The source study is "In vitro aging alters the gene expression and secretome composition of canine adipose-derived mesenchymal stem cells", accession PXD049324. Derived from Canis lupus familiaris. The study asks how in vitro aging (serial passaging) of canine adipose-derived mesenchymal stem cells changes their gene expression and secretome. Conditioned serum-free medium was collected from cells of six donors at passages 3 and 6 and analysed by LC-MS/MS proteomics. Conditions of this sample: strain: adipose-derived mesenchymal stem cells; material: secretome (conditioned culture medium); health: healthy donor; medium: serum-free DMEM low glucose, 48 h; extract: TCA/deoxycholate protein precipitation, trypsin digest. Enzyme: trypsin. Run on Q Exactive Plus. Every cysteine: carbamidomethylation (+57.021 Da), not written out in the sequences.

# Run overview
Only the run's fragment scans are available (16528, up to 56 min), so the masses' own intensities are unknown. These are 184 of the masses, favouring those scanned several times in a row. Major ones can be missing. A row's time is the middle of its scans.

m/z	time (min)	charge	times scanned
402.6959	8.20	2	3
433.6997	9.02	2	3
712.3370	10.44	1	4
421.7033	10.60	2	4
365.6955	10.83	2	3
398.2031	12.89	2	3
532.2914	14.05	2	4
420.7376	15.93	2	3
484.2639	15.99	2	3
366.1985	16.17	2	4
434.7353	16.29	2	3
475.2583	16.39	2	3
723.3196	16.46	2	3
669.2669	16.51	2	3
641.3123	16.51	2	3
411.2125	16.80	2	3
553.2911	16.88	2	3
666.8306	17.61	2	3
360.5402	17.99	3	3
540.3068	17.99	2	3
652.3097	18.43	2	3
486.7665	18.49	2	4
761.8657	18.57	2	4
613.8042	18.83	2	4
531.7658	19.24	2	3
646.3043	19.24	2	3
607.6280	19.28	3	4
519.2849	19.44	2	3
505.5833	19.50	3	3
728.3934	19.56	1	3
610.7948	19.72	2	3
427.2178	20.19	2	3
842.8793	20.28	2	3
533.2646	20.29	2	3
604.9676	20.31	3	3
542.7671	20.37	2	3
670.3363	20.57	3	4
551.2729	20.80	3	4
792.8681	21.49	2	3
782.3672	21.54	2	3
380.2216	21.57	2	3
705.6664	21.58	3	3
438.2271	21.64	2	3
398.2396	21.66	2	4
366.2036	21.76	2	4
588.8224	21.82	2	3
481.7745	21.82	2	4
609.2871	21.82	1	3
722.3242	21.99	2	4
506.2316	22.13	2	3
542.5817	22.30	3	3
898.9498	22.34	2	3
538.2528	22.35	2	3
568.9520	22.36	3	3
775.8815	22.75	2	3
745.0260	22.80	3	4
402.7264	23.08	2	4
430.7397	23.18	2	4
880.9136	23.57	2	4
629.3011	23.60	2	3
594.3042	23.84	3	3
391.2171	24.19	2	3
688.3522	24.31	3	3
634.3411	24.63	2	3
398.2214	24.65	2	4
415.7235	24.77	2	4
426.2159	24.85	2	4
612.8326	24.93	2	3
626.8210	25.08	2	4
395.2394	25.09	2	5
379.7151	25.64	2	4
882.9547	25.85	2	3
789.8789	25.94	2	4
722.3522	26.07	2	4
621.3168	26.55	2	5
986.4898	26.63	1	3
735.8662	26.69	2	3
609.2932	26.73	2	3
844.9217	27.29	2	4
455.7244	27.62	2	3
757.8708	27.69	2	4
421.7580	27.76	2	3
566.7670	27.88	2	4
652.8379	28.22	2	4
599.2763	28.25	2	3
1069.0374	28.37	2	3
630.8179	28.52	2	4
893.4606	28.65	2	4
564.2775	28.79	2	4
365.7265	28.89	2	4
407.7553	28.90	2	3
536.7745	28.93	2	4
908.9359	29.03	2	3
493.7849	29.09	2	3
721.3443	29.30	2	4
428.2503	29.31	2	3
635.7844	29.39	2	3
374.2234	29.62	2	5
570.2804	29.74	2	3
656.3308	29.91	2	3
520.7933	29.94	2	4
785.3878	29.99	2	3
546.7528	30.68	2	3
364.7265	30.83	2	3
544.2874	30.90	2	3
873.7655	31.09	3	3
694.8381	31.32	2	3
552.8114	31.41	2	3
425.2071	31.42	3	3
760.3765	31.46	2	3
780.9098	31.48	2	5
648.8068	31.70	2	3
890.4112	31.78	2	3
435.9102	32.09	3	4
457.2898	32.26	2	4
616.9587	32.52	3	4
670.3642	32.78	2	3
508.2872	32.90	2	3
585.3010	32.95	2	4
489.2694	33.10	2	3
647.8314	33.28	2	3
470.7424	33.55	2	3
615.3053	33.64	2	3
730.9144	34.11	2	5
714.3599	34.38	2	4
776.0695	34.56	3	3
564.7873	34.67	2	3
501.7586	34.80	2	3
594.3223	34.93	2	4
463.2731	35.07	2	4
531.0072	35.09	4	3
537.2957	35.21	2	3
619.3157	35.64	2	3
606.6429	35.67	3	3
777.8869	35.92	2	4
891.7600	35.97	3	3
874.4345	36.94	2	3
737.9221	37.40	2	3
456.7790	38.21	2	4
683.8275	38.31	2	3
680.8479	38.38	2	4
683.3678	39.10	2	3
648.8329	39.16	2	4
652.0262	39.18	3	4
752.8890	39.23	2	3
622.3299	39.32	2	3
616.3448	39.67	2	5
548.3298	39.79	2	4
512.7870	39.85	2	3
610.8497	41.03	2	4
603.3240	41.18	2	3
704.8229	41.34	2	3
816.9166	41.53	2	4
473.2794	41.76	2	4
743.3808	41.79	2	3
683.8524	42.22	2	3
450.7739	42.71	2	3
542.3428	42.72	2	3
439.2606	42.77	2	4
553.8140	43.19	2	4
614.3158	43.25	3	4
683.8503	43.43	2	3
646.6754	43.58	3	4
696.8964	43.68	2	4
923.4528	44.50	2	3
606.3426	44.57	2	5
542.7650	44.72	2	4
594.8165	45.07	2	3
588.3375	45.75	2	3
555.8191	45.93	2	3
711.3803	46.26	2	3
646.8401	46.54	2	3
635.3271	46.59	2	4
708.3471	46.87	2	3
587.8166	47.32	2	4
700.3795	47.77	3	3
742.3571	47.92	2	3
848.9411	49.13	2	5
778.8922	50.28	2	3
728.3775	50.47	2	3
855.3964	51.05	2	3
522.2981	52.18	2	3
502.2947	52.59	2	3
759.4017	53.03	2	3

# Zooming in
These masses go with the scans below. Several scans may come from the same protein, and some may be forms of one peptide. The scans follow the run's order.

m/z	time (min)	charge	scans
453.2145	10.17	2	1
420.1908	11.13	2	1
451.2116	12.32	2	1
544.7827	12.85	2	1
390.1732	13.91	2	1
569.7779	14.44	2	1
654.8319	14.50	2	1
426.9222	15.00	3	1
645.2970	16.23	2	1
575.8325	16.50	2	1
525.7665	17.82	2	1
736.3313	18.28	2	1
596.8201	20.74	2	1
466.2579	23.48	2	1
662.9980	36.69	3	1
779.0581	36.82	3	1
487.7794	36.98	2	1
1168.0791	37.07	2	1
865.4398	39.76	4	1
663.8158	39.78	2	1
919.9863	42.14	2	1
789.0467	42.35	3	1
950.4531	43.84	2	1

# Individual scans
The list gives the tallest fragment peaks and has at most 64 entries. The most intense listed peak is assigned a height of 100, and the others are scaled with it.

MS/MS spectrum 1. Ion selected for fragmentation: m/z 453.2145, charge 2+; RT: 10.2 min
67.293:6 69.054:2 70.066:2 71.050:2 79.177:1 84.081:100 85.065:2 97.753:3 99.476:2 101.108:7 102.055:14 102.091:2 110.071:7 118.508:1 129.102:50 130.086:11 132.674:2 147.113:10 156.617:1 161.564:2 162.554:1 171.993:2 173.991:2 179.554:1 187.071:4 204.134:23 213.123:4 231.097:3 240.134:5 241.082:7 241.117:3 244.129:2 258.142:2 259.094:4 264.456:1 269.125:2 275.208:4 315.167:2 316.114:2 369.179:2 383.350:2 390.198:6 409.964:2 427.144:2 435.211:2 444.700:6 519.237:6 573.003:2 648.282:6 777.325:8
Annotated peaks:
84.081,immonium K-NH3
129.102,y1-H2O
204.134,y2
102.055,immonium E
130.086,y1-NH3
147.113,y1
777.325,y7
101.108,a1
444.700,precursor-NH3++
648.282,y6
390.198,y4
519.237,y5
240.134,b2-H2O
241.117,b2-NH3
315.167,y3-H2O
258.142,b2
316.114,internal-EEG
369.179,b3-H2O
Putative peptide: KEEEGEGK [0.99]

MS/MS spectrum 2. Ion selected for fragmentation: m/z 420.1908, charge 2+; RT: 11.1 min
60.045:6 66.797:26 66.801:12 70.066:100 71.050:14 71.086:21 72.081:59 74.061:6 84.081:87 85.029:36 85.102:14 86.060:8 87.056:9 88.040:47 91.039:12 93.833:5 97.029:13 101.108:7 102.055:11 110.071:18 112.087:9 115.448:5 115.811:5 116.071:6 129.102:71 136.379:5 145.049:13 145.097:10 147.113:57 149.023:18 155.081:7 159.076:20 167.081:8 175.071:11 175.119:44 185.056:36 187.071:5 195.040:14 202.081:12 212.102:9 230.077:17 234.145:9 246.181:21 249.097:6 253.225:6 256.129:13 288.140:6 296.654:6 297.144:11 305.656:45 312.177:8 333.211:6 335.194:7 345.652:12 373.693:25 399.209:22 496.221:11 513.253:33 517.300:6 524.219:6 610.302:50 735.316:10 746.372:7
Annotated peaks:
70.066,immonium P
610.302,y5
88.040,a1
305.656,y5++
175.119,y1
513.253,y4
399.209,y3
110.071,immonium H
230.077,b2
202.081,a2
496.221,y4-NH3
297.144,y5-NH3++
112.087,immonium R-NH3
87.056,immonium N
312.177,y2
296.654,y5-H2O++
60.045,immonium S
Putative peptide: DNPNSHR [0.95]

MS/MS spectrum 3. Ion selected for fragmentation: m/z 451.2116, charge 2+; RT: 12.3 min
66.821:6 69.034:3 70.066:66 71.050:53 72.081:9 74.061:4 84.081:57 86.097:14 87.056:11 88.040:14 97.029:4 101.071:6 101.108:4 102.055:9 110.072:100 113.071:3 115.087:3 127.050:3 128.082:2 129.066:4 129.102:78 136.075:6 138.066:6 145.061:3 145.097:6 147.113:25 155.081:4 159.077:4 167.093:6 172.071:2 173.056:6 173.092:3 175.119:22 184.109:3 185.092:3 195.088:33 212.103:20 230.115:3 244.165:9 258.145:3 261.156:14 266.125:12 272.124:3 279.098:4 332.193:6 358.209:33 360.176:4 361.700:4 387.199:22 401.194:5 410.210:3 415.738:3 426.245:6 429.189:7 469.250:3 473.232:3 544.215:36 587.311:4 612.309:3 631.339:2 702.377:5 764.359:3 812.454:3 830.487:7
Annotated peaks:
110.072,immonium H
129.102,y1-H2O
70.066,immonium P
84.081,immonium K-NH3
544.215,b5
195.088,b2
358.209,y3
147.113,y1
212.103,internal-PN
88.040,immonium D
261.156,y2
266.125,b3
87.056,immonium N
429.189,b4
101.071,internal-GA-CO
167.093,a2
136.075,immonium Y
401.194,a4
101.108,immonium K
129.066,internal-GA
279.098,internal-YD
184.109,internal-PN-CO
473.232,y4
764.359,y7
Putative peptide: HGAYDPNK [0.99]

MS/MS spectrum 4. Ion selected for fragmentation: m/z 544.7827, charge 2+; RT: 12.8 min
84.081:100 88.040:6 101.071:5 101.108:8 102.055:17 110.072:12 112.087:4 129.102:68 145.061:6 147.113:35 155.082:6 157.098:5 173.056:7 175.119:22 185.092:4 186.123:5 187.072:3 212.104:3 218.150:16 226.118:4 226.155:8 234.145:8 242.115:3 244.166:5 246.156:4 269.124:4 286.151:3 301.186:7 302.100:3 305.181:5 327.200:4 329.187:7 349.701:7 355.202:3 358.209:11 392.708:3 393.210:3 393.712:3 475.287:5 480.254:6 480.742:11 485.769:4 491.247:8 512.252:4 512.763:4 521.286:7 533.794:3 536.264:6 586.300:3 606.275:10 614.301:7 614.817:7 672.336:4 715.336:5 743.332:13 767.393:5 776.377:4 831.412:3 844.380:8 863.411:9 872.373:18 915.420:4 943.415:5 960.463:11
Annotated peaks:
84.081,immonium K-NH3
129.102,y1-H2O
147.113,y1
102.055,immonium E
960.463,y10
606.275,y6
863.411,y9
101.108,a1
491.247,y5
234.145,y2
226.155,b2
305.181,y3
776.377,y8
242.115,internal-PSG
302.100,internal-N(+0.98)GE
Putative peptide: KPSGIN(+0.98)GEASK [0.99]

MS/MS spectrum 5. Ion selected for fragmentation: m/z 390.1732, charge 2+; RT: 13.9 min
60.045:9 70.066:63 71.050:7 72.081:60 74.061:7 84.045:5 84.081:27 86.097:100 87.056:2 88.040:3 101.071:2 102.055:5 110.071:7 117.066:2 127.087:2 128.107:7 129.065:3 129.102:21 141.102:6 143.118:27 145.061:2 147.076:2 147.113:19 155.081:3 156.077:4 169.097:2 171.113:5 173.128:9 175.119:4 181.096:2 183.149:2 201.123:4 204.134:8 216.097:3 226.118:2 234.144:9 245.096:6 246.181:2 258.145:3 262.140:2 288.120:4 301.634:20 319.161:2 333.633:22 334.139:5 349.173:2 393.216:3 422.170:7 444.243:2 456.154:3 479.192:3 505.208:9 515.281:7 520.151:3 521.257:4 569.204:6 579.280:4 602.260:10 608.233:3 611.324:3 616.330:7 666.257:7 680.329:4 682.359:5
Annotated peaks:
86.097,immonium L/I
143.118,a2
84.081,immonium K-NH3
129.102,y1-H2O
147.113,y1
204.134,y2
84.045,immonium E-H2O
102.055,immonium E
171.113,b2
608.233,y5
479.192,y4
88.040,immonium D
319.161,y3
Putative peptide: GLECDGK picked at isotope +1 [0.70]

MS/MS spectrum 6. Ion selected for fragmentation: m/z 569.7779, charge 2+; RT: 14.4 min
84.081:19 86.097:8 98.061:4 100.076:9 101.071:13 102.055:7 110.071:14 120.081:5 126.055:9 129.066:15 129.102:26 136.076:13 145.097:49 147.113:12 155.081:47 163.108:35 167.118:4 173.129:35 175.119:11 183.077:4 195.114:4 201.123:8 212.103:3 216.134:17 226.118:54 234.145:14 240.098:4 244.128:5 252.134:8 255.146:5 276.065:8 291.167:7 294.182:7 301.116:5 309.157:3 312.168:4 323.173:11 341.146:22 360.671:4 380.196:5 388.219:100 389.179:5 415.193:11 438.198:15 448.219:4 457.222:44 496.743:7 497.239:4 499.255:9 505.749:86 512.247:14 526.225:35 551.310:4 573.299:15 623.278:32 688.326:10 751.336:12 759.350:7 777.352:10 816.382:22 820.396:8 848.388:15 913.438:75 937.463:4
Annotated peaks: none
Putative peptide: unknown

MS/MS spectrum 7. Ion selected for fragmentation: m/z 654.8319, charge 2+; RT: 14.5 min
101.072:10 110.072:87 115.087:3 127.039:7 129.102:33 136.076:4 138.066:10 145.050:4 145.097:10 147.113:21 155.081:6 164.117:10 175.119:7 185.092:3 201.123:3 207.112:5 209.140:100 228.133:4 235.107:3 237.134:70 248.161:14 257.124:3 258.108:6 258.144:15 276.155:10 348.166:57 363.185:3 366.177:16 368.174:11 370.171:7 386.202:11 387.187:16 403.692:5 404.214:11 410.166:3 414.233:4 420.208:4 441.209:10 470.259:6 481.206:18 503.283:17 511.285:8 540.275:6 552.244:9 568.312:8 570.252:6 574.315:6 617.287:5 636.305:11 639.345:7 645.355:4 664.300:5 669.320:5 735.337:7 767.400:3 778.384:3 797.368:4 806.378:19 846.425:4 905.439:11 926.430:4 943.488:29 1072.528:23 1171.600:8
Annotated peaks:
209.140,a2
110.072,immonium H
237.134,b2
348.166,b3-H2O
129.102,y1-H2O
943.488,y9
1072.528,y10
147.113,y1
806.378,b8
503.283,y4
366.177,b3
387.187,y3-NH3
258.144,y2-H2O
636.305,a6
386.202,y3-H2O
905.439,b9
368.174,b7++
404.214,y3
101.072,immonium Q
441.209,internal-PSNAA
276.155,y2
1171.600,y11
370.171,internal-PSNA
735.337,b7
258.108,internal-QE
540.275,internal-PSNAAV
574.315,y5
664.300,b6
403.692,b8++
846.425,y8
645.355,y6
228.133,internal-VQ
185.092,internal-PS
778.384,a8
257.124,internal-NAA
Putative peptide: HVEPSNAAVQEK [0.99]

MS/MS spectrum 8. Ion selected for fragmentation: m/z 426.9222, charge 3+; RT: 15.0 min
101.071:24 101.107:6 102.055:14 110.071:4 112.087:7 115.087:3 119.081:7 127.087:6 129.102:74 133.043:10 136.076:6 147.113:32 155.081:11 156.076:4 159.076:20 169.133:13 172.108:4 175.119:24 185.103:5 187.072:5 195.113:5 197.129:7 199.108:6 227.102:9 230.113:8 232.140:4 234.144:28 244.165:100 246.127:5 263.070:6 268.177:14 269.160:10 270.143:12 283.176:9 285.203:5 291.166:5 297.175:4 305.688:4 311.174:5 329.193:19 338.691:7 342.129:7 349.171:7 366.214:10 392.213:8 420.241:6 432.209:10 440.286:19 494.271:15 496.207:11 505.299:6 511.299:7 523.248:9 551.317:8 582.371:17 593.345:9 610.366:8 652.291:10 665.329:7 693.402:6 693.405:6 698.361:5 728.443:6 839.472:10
Annotated peaks:
244.165,y2
129.102,y1-H2O
147.113,y1
101.071,immonium Q
440.286,y4
582.371,a5
494.271,b4-NH3
268.177,b2-NH3
102.055,immonium E
839.472,b7
593.345,b5-NH3
551.317,y5-NH3
610.366,b5
511.299,b4
112.087,immonium R-NH3
693.405,b6-H2O
420.241,b7++
101.107,a1
285.203,b2
297.175,b5-NH3++
305.688,b5++
Putative peptide: KRPEVTQPVPK [0.99]
Likely interfering peptide: DACLTGSK (2+, m/z 426.20): b2 187.072, y2 234.144, y3 291.166, y4 392.213, y5 505.299, y6 665.329

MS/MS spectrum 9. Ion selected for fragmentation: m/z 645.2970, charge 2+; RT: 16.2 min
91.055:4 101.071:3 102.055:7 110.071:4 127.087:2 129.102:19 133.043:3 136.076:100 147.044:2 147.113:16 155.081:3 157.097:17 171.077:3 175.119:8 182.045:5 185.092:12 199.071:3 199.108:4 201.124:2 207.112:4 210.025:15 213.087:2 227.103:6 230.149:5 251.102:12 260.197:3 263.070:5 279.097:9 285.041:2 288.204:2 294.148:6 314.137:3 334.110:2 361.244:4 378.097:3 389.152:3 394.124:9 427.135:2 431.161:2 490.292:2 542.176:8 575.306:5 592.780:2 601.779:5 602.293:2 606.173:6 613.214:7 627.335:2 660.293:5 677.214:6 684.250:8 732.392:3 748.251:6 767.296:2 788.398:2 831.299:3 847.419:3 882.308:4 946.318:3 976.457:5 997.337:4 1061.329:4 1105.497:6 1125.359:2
Annotated peaks:
129.102,y1-H2O
157.097,a2
147.113,y1
185.092,b2
102.055,immonium E
1105.497,y9
601.779,y10++
976.457,y8
361.244,y3
847.419,y7
314.137,b3
101.071,immonium Q
732.392,y6
260.197,y2
490.292,y4
592.780,y10-H2O++
Putative peptide: SPEEDNQETLK [0.99]

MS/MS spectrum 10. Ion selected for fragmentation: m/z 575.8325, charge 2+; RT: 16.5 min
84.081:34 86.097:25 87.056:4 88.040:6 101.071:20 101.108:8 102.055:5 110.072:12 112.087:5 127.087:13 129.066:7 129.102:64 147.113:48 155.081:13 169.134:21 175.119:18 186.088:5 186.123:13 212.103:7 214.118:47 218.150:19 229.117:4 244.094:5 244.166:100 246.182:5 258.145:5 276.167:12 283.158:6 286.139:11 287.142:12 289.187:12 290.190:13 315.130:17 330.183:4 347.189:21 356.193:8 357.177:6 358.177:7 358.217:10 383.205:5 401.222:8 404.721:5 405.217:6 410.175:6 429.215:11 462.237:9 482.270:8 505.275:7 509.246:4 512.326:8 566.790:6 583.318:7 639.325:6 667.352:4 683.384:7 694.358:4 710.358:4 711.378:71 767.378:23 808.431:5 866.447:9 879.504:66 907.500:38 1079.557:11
Compared with scan 8, the neutral mass is about 128.09 Da lighter. Recurring here: that scan's y1 and y2. Moved by the same mass, divided by the ion's charge: scan 8's b4 to 383.205 (b3 here), b5 to 482.270 (b4 here), b7 to 711.378 (b6 here), b7++ to 356.193 (b6++ here).
Annotated peaks:
244.166,y2
711.378,b6
879.504,a8
129.102,y1-H2O
147.113,y1
907.500,b8
84.081,immonium K-NH3
347.189,b6-H2O++
101.071,immonium Q
101.108,immonium K
356.193,b6++
482.270,b4
583.318,b5
683.384,a6
283.158,b5-H2O++
383.205,b3
808.431,b7
102.055,immonium E
404.721,b7++
112.087,immonium R-NH3
694.358,b6-NH3
229.117,internal-EV
Putative peptide: RPEVTQPVPK [0.99]

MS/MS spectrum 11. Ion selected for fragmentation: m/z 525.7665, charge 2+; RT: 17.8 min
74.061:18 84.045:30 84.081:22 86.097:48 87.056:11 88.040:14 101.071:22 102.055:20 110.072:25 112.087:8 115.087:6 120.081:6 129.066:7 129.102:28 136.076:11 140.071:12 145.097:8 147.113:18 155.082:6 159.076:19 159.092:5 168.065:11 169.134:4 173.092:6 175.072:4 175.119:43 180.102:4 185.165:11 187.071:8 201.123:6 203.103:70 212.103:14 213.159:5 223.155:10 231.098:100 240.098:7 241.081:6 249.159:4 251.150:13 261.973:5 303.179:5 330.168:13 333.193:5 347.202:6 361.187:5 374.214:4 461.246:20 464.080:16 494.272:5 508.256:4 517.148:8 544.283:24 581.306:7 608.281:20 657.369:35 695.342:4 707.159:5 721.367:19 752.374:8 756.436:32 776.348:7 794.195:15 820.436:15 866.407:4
Annotated peaks:
231.098,b2
203.103,a2
86.097,immonium L/I
175.119,y1
657.369,y6-CH4SO
756.436,y7-CH4SO
84.045,immonium E-H2O
544.283,y5-CH4SO
101.071,immonium Q
608.281,y5
102.055,immonium E
461.246,y4
721.367,y6
74.061,a1
820.436,y7
330.168,b3
112.087,immonium R-NH3
303.179,y2
361.187,y6++
374.214,y3
Putative peptide: TEVLM(+15.99)SAQR [0.99]

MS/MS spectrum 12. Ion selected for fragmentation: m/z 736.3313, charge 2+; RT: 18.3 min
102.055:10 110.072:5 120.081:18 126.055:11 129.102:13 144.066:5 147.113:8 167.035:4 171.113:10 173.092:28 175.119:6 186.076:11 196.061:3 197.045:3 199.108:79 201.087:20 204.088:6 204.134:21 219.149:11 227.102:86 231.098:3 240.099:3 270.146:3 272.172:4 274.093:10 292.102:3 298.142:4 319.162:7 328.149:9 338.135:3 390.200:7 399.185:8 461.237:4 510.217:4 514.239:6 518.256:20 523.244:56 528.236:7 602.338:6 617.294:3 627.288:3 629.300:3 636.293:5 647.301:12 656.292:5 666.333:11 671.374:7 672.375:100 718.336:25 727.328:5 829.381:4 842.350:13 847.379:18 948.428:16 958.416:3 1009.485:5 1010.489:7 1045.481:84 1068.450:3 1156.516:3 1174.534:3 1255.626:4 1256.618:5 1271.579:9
Annotated peaks:
227.102,internal-EP
1045.481,y11
199.108,internal-PT
523.244,y11++
173.092,a2
718.336,y8
204.134,y2
518.256,y6
201.087,b2
847.379,y9
948.428,y10
129.102,y1-H2O
647.301,y7
102.055,immonium E
171.113,internal-PT-CO
1271.579,y13
328.149,internal-EPT
147.113,y1
399.185,internal-PTEA
390.200,y4
319.162,y3
514.239,y11-H2O++
636.293,y13++
727.328,precursor-H2O++
298.142,b3
461.237,y5
270.146,a3
627.288,y13-H2O++
1174.534,y12
231.098,internal-TE
1156.516,y12-H2O
Putative peptide: AEPEPTEAEGAADGK [0.99]

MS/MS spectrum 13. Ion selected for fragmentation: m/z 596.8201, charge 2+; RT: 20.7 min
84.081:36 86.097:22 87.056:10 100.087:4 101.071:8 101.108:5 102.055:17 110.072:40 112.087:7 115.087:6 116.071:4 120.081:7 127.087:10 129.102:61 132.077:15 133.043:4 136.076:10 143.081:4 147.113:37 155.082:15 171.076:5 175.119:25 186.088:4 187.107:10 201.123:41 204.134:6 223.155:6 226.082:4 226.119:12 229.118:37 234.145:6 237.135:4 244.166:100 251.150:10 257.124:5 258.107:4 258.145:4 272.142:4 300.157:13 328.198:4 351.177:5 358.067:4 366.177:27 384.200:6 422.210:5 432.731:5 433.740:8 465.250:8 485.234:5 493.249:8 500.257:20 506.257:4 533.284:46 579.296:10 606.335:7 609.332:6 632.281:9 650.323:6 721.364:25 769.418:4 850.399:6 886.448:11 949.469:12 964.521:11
Annotated peaks:
244.166,y2
129.102,y1-H2O
201.123,a2
110.072,immonium H
147.113,y1
229.118,b2
84.081,immonium K-NH3
366.177,internal-HID
721.364,b7
86.097,immonium L/I
102.055,immonium E
300.157,b3
949.469,b9
964.521,y9
87.056,immonium N
609.332,y5
485.234,b5
101.108,immonium K
351.177,internal-NVH
257.124,internal-AAN
Putative peptide: VEAANVHIDPK [0.99]

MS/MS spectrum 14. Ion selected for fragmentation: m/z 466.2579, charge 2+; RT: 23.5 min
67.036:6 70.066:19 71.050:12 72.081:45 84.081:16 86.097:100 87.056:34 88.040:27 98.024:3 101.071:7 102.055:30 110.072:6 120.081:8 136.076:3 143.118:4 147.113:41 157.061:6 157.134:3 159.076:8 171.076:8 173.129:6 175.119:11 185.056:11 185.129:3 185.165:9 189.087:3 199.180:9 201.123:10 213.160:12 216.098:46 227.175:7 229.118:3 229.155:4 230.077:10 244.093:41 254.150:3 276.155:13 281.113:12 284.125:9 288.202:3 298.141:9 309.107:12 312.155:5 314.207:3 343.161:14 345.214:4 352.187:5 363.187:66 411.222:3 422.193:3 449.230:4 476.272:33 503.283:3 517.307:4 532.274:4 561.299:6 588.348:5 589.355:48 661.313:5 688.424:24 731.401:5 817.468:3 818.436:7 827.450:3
Annotated peaks:
86.097,immonium L/I
363.187,y3
589.355,y5
216.098,a2
72.081,immonium V
147.113,y1
244.093,b2
87.056,a1
476.272,y4
102.055,immonium E
688.424,y6
84.081,immonium K-NH3
343.161,b3
276.155,y2
213.160,internal-VL
201.123,internal-IS
199.180,internal-LI-CO
185.165,internal-VL-CO
227.175,internal-LI
173.129,internal-IS-CO
817.468,y7
314.207,internal-LIS
229.118,internal-EV
Putative peptide: NEVLISEK [0.99]

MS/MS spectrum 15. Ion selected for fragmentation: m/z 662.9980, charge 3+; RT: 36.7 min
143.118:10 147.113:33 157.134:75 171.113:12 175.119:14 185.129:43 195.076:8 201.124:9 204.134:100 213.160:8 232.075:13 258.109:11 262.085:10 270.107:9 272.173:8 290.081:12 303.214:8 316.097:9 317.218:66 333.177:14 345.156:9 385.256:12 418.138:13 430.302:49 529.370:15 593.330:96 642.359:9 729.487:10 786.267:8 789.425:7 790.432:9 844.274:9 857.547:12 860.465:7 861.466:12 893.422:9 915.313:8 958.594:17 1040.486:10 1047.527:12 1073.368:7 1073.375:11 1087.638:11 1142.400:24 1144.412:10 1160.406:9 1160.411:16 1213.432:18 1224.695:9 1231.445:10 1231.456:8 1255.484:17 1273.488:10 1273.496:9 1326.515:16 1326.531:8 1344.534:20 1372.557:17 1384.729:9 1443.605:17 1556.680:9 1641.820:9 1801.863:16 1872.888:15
Annotated peaks:
204.134,y2
157.134,a2
317.218,y3
430.302,y4
185.129,b2
147.113,y1
1344.534,b12
958.594,y10
1326.515,b12-H2O
1801.863,y16
1872.888,y17
529.370,y5
418.138,internal-CEQ
232.075,internal-AC
857.547,y9
171.113,internal-LG
290.081,internal-CE
258.109,internal-EQ
1087.638,y11
729.487,y7
143.118,internal-LG-CO
262.085,internal-CE-CO
1641.820,y15
345.156,b3
1224.695,y12
1556.680,b14
1384.729,y13
201.124,internal-SL
213.160,internal-LV
Putative peptide: IACEQCHETGASLVLLGK picked at isotope +1 [0.99]

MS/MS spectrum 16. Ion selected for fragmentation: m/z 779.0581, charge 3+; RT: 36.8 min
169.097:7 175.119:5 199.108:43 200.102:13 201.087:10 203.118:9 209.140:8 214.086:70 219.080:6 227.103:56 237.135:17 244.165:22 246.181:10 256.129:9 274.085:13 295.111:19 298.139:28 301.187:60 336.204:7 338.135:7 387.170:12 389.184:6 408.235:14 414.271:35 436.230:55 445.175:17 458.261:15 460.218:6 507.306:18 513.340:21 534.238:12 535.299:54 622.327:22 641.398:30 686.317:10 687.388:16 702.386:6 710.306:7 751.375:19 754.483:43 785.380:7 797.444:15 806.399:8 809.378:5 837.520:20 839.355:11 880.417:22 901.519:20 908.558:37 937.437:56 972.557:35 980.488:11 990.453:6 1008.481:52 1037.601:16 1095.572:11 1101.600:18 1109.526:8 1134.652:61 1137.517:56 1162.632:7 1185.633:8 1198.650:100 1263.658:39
Annotated peaks:
1198.650,y11
1134.652,y11-CH4SO
301.187,y3
1137.517,b11
227.103,internal-EP
937.437,b9
436.230,b4
535.299,b5
1008.481,b10
754.483,y7
199.108,internal-EP-CO
908.558,y9-CH4SO
972.557,y9
414.271,y4
641.398,y6
298.139,internal-AEP
880.417,b8
244.165,y2
622.327,b6
513.340,y5
901.519,y8
837.520,y8-CH4SO
751.375,b7
507.306,a5
1101.600,y10
237.135,internal-VH
445.175,internal-PEAM(+15.99)
1037.601,y10-CH4SO
408.235,a4
200.102,b2
201.087,internal-AE
686.317,internal-PEAM(+15.99)LQ
209.140,internal-VH-CO
1109.526,a11
336.204,internal-VHV
389.184,internal-M(+15.99)LQ
460.218,b9-H2O++
219.080,internal-AM(+15.99)
Putative peptide: AQVHVSEEGAEPEAM(+15.99)LQVLGPK [0.99]

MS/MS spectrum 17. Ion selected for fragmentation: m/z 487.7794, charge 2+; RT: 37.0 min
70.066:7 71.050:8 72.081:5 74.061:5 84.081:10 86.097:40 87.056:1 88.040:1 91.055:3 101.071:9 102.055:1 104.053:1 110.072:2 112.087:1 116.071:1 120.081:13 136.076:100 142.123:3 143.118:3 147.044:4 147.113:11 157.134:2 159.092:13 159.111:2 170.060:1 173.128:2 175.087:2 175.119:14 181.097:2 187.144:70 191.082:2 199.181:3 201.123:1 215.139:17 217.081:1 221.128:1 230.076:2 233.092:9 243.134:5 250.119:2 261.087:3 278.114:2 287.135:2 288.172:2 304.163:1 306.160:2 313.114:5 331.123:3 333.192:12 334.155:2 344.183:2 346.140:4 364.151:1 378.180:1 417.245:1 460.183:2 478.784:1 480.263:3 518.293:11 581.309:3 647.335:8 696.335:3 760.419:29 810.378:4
Annotated peaks:
187.144,a2
86.097,immonium L/I
760.419,y6
215.139,b2
175.119,y1
518.293,y4
647.335,y5
74.061,a1
243.134,internal-LE
344.183,internal-LET
287.135,y2-NH3
112.087,immonium R-NH3
417.245,y3
102.055,immonium E
304.163,y2
Putative peptide: TILETIER [0.99]

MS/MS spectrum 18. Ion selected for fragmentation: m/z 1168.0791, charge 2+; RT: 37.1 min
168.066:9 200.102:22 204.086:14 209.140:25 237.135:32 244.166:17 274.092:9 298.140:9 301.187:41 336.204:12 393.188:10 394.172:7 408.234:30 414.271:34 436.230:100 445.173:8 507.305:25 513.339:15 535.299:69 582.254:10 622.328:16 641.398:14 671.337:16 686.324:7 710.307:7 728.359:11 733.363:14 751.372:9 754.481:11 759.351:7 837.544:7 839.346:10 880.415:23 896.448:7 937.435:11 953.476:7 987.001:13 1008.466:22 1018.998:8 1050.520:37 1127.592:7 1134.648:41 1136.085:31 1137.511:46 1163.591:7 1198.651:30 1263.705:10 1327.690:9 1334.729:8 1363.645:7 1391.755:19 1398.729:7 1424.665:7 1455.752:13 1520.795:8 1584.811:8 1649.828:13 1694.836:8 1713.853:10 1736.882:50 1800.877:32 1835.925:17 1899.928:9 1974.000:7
Same neutral mass as scan 16, at another charge and at about the same time. Shared peaks include that scan's b11, y2, y3, y4, y5, y6, y7 and y11.
Annotated peaks:
436.230,b4
535.299,b5
1137.511,b11
301.187,y3
1134.648,y11-CH4SO
414.271,y4
237.135,internal-VH
1800.877,y17
1136.085,precursor-CH4SO++
408.234,a4
1198.651,y11
209.140,internal-VH-CO
507.305,a5
880.415,b8
1008.466,b10
200.102,b2
1391.755,y14-CH4SO
244.166,y2
1835.925,y18-CH4SO
622.328,b6
513.339,y5
733.363,b7-H2O
641.398,y6
1649.828,y16-CH4SO
987.001,y19-CH4SO++
1455.752,y14
336.204,internal-VHV
754.481,y7
937.435,b9
1713.853,y16
751.372,b7
298.140,internal-AEP
1899.928,y18
1327.690,y12
445.173,internal-PEAM(+15.99)
1334.729,y13-CH4SO
1520.795,y15-CH4SO
1018.998,y19++
1398.729,y13
Putative peptide: AQVHVSEEGAEPEAM(+15.99)LQVLGPK [0.95]

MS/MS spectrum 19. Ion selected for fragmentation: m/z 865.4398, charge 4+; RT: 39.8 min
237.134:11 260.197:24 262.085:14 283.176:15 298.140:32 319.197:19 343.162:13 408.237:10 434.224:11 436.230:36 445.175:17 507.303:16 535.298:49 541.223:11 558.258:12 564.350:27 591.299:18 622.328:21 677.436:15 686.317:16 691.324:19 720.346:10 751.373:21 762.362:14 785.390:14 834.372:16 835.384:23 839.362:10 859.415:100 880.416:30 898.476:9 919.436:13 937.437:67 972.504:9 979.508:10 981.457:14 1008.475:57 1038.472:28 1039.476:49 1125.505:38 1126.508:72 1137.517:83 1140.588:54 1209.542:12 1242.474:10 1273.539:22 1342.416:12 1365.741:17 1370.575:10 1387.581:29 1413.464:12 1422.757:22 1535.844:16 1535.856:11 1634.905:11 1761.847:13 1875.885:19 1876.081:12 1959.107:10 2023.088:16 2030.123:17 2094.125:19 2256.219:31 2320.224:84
Annotated peaks:
859.415,y9
2320.224,y23
1137.517,b11
937.437,b9
1008.475,b10
1140.588,y12
535.298,b5
436.230,b4
298.140,internal-AEP
2256.219,y23-CH4SO
880.416,b8
1422.757,y15
622.328,b6
751.373,b7
691.324,y7
2094.125,y21
319.197,y3
445.175,internal-PEAM(+15.99)
2030.123,y21-CH4SO
1365.741,y14
1535.844,y16
686.317,internal-PEAM(+15.99)LQ
507.303,a5
2023.088,y20
283.176,internal-GPK
762.362,y8
558.258,internal-PEAM(+15.99)L
434.224,y4
541.223,internal-PAGAED
1634.905,y17
237.134,internal-VH
408.237,a4
972.504,y10
Putative peptide: AQVHVSEEGAEPEAM(+15.99)LQVLGPKPALPAGAEDTAK picked at isotope +2 [0.90]; or AQVHVSEEGAEP(+15.99)EAMLQVLGPKPALPAGAEDTAK picked at isotope +2 [0.10]

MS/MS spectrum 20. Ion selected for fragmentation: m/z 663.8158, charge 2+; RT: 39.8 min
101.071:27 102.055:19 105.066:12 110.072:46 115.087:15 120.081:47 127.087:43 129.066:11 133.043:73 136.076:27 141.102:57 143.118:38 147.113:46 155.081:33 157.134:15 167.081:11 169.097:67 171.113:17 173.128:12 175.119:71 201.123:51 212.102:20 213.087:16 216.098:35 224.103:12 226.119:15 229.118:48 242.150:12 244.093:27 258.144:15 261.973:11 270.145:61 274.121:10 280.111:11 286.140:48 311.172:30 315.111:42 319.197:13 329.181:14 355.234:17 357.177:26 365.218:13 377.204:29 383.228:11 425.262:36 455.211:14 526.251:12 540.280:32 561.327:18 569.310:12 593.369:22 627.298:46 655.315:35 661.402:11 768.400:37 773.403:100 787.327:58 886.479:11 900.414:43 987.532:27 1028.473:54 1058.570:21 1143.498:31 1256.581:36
Annotated peaks: none
Putative peptide: unassigned

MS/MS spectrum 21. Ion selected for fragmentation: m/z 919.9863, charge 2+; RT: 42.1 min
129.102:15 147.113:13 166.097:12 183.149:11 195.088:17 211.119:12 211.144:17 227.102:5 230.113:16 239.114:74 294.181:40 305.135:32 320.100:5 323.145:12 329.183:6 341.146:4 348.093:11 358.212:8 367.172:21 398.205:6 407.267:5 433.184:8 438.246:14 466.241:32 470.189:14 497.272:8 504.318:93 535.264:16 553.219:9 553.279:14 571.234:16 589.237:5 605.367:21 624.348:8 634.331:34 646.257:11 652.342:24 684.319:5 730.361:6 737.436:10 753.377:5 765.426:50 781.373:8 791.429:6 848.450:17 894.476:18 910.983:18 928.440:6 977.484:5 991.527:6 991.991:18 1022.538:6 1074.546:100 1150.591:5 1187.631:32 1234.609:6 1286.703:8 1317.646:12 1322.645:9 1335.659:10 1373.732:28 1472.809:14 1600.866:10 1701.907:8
Annotated peaks:
1074.546,y10
504.318,y4
239.114,b2
765.426,b7
294.181,y2
634.331,b6-H2O
1187.631,y11
466.241,b4
1373.732,y13
652.342,b6
367.172,b3
605.367,y5
910.983,precursor-H2O++
848.450,y8
211.144,internal-LP
571.234,internal-PEGGET
230.113,internal-TQ
535.264,b5-H2O
129.102,y1-H2O
438.246,a4
553.279,b5
470.189,internal-PEGGE
1472.809,y14
147.113,y1
1317.646,b13-H2O
211.119,a2
183.149,internal-LP-CO
1600.866,y15
1335.659,b13
737.436,a7
624.348,a6
1286.703,y12
358.212,internal-PLF
1701.907,y16
791.429,y7
991.527,b9
1234.609,b12
329.183,internal-TQV
407.267,y3
227.102,internal-PE
341.146,internal-PEGG
Putative peptide: HTQVSVLPEGGETPLFK [0.99]

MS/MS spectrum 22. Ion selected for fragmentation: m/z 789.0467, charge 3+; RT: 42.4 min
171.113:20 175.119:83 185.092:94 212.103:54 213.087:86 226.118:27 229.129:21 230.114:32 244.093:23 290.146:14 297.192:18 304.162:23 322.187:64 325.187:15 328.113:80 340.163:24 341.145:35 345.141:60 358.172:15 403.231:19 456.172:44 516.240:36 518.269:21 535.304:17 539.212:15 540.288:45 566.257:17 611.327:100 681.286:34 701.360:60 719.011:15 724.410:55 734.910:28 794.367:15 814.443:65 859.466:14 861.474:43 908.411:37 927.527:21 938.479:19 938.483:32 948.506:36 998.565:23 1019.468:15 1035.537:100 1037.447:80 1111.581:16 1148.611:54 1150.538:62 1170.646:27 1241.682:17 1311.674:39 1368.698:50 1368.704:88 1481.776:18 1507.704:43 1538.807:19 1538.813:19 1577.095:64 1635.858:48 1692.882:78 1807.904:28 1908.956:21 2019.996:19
Annotated peaks:
1035.537,y9
611.327,y5
185.092,a2
1368.704,y12
213.087,b2
175.119,y1
328.113,b3
1692.882,y16
322.187,internal-HIA
345.141,internal-DQT
724.410,y6
1148.611,y10
212.103,internal-GPG
1635.858,y15
540.288,y4
456.172,b4
861.474,y7
1311.674,y11
948.506,y8
341.145,internal-PDQ
230.114,internal-QT
1807.904,y17
244.093,internal-DQ
304.162,y2
518.269,y9++
1908.956,y18
171.113,internal-GL
403.231,y3
2019.996,y19-NH3
1538.807,y14
1481.776,y13
539.212,b5-H2O
325.187,internal-GPGL
Putative peptide: DPDQTDGPGLGYLSSHIAHVER picked at isotope +1 [0.99]

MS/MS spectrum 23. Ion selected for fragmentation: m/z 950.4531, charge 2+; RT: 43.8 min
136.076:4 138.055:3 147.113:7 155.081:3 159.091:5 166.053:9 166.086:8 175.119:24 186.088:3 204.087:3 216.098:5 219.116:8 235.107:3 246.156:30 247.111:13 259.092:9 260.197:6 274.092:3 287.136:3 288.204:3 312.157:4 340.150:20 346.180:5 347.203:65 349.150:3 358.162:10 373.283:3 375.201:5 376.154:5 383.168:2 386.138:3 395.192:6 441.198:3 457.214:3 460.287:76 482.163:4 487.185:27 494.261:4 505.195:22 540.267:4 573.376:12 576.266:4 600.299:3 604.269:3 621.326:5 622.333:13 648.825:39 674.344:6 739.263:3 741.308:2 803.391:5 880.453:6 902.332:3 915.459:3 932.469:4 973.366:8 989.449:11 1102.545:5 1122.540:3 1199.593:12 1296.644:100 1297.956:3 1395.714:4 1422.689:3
Annotated peaks:
1296.644,y12
648.825,y12++
487.185,b4-H2O
175.119,y1
505.195,b4
340.150,b3-H2O
247.111,internal-VM(+15.99)
1199.593,y11
989.449,y9
358.162,b3
259.092,b2
219.116,internal-VM(+15.99)-CO
674.344,y6
376.154,internal-EVM(+15.99)
375.201,y3
1102.545,y10
346.180,internal-VM(+15.99)V
803.391,y7
576.266,a5
1395.714,y13
494.261,internal-PPIGE
540.267,b5-CH4SO
287.136,y2-NH3
600.299,y11++
441.198,b4-CH4SO
604.269,b5
Putative peptide: EEVM(+15.99)VPPIGEEGLEAER [0.99]

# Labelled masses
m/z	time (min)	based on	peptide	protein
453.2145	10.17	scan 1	KEEEGEGK	INHBA
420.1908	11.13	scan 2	DNPNSHR	LAMB2
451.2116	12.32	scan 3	HGAYDPNK	Malate dehydrogenase (A0A8C0MPQ4)
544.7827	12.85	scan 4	KPSGIN(+0.98)GEASK	CD44
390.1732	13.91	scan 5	GLECDGK picked at isotope +1 (uncertain)	INHBA, if the peptide is right
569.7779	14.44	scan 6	unknown	-
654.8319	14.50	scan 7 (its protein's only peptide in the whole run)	HVEPSNAAVQEK	HAGH (rests on one peptide)
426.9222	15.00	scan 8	KRPEVTQPVPK	INHBA
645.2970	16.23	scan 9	SPEEDNQETLK	NES
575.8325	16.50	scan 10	RPEVTQPVPK	INHBA
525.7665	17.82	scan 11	TEVLM(+15.99)SAQR	LAMB2
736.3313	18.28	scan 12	AEPEPTEAEGAADGK	Brain abundant membrane attached signal protein 1 (A0A8C0RLN0)
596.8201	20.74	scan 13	VEAANVHIDPK	CDH11
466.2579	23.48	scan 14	NEVLISEK	INHBA
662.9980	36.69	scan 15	IACEQCHETGASLVLLGK picked at isotope +1	INHBA
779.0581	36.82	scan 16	AQVHVSEEGAEPEAM(+15.99)LQVLGPK	GSN
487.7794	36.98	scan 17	TILETIER	TARS1
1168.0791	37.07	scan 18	AQVHVSEEGAEPEAM(+15.99)LQVLGPK	GSN
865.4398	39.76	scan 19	AQVHVSEEGAEPEAM(+15.99)LQVLGPKPALPAGAEDTAK picked at isotope +2 (site uncertain)	GSN
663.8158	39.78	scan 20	unknown	-
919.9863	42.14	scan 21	HTQVSVLPEGGETPLFK	GSN
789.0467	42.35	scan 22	DPDQTDGPGLGYLSSHIAHVER picked at isotope +1	GSN
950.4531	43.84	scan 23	EEVM(+15.99)VPPIGEEGLEAER	NES

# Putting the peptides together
- Scans 1, 8, 10, 14 and 15: 5 peptides of Inhibin beta A chain (INHBA, A0A8C0S0W6). These scans cover residues 70-80, 200-207, 240-257 and 261-268 of its 424 residues. Scan 5 may belong here too.
- Scans 2 and 11: 2 peptides of Laminin subunit beta 2 (LAMB2, A0A8I3Q3S5). These scans cover residues 153-159 and 1488-1496 of its 1918 residues.
- Scans 9 and 23: 2 peptides of Nestin (NES, A0A8C0T4N0). These scans cover residues 507-517 and 988-1004 of its 1492 residues.
- Scans 16, 18, 19, 21 and 22: 4 peptides of Gelsolin (GSN, A0A8I3P0N3). These scans cover residues 345-378, 463-479 and 487-508 of its 871 residues.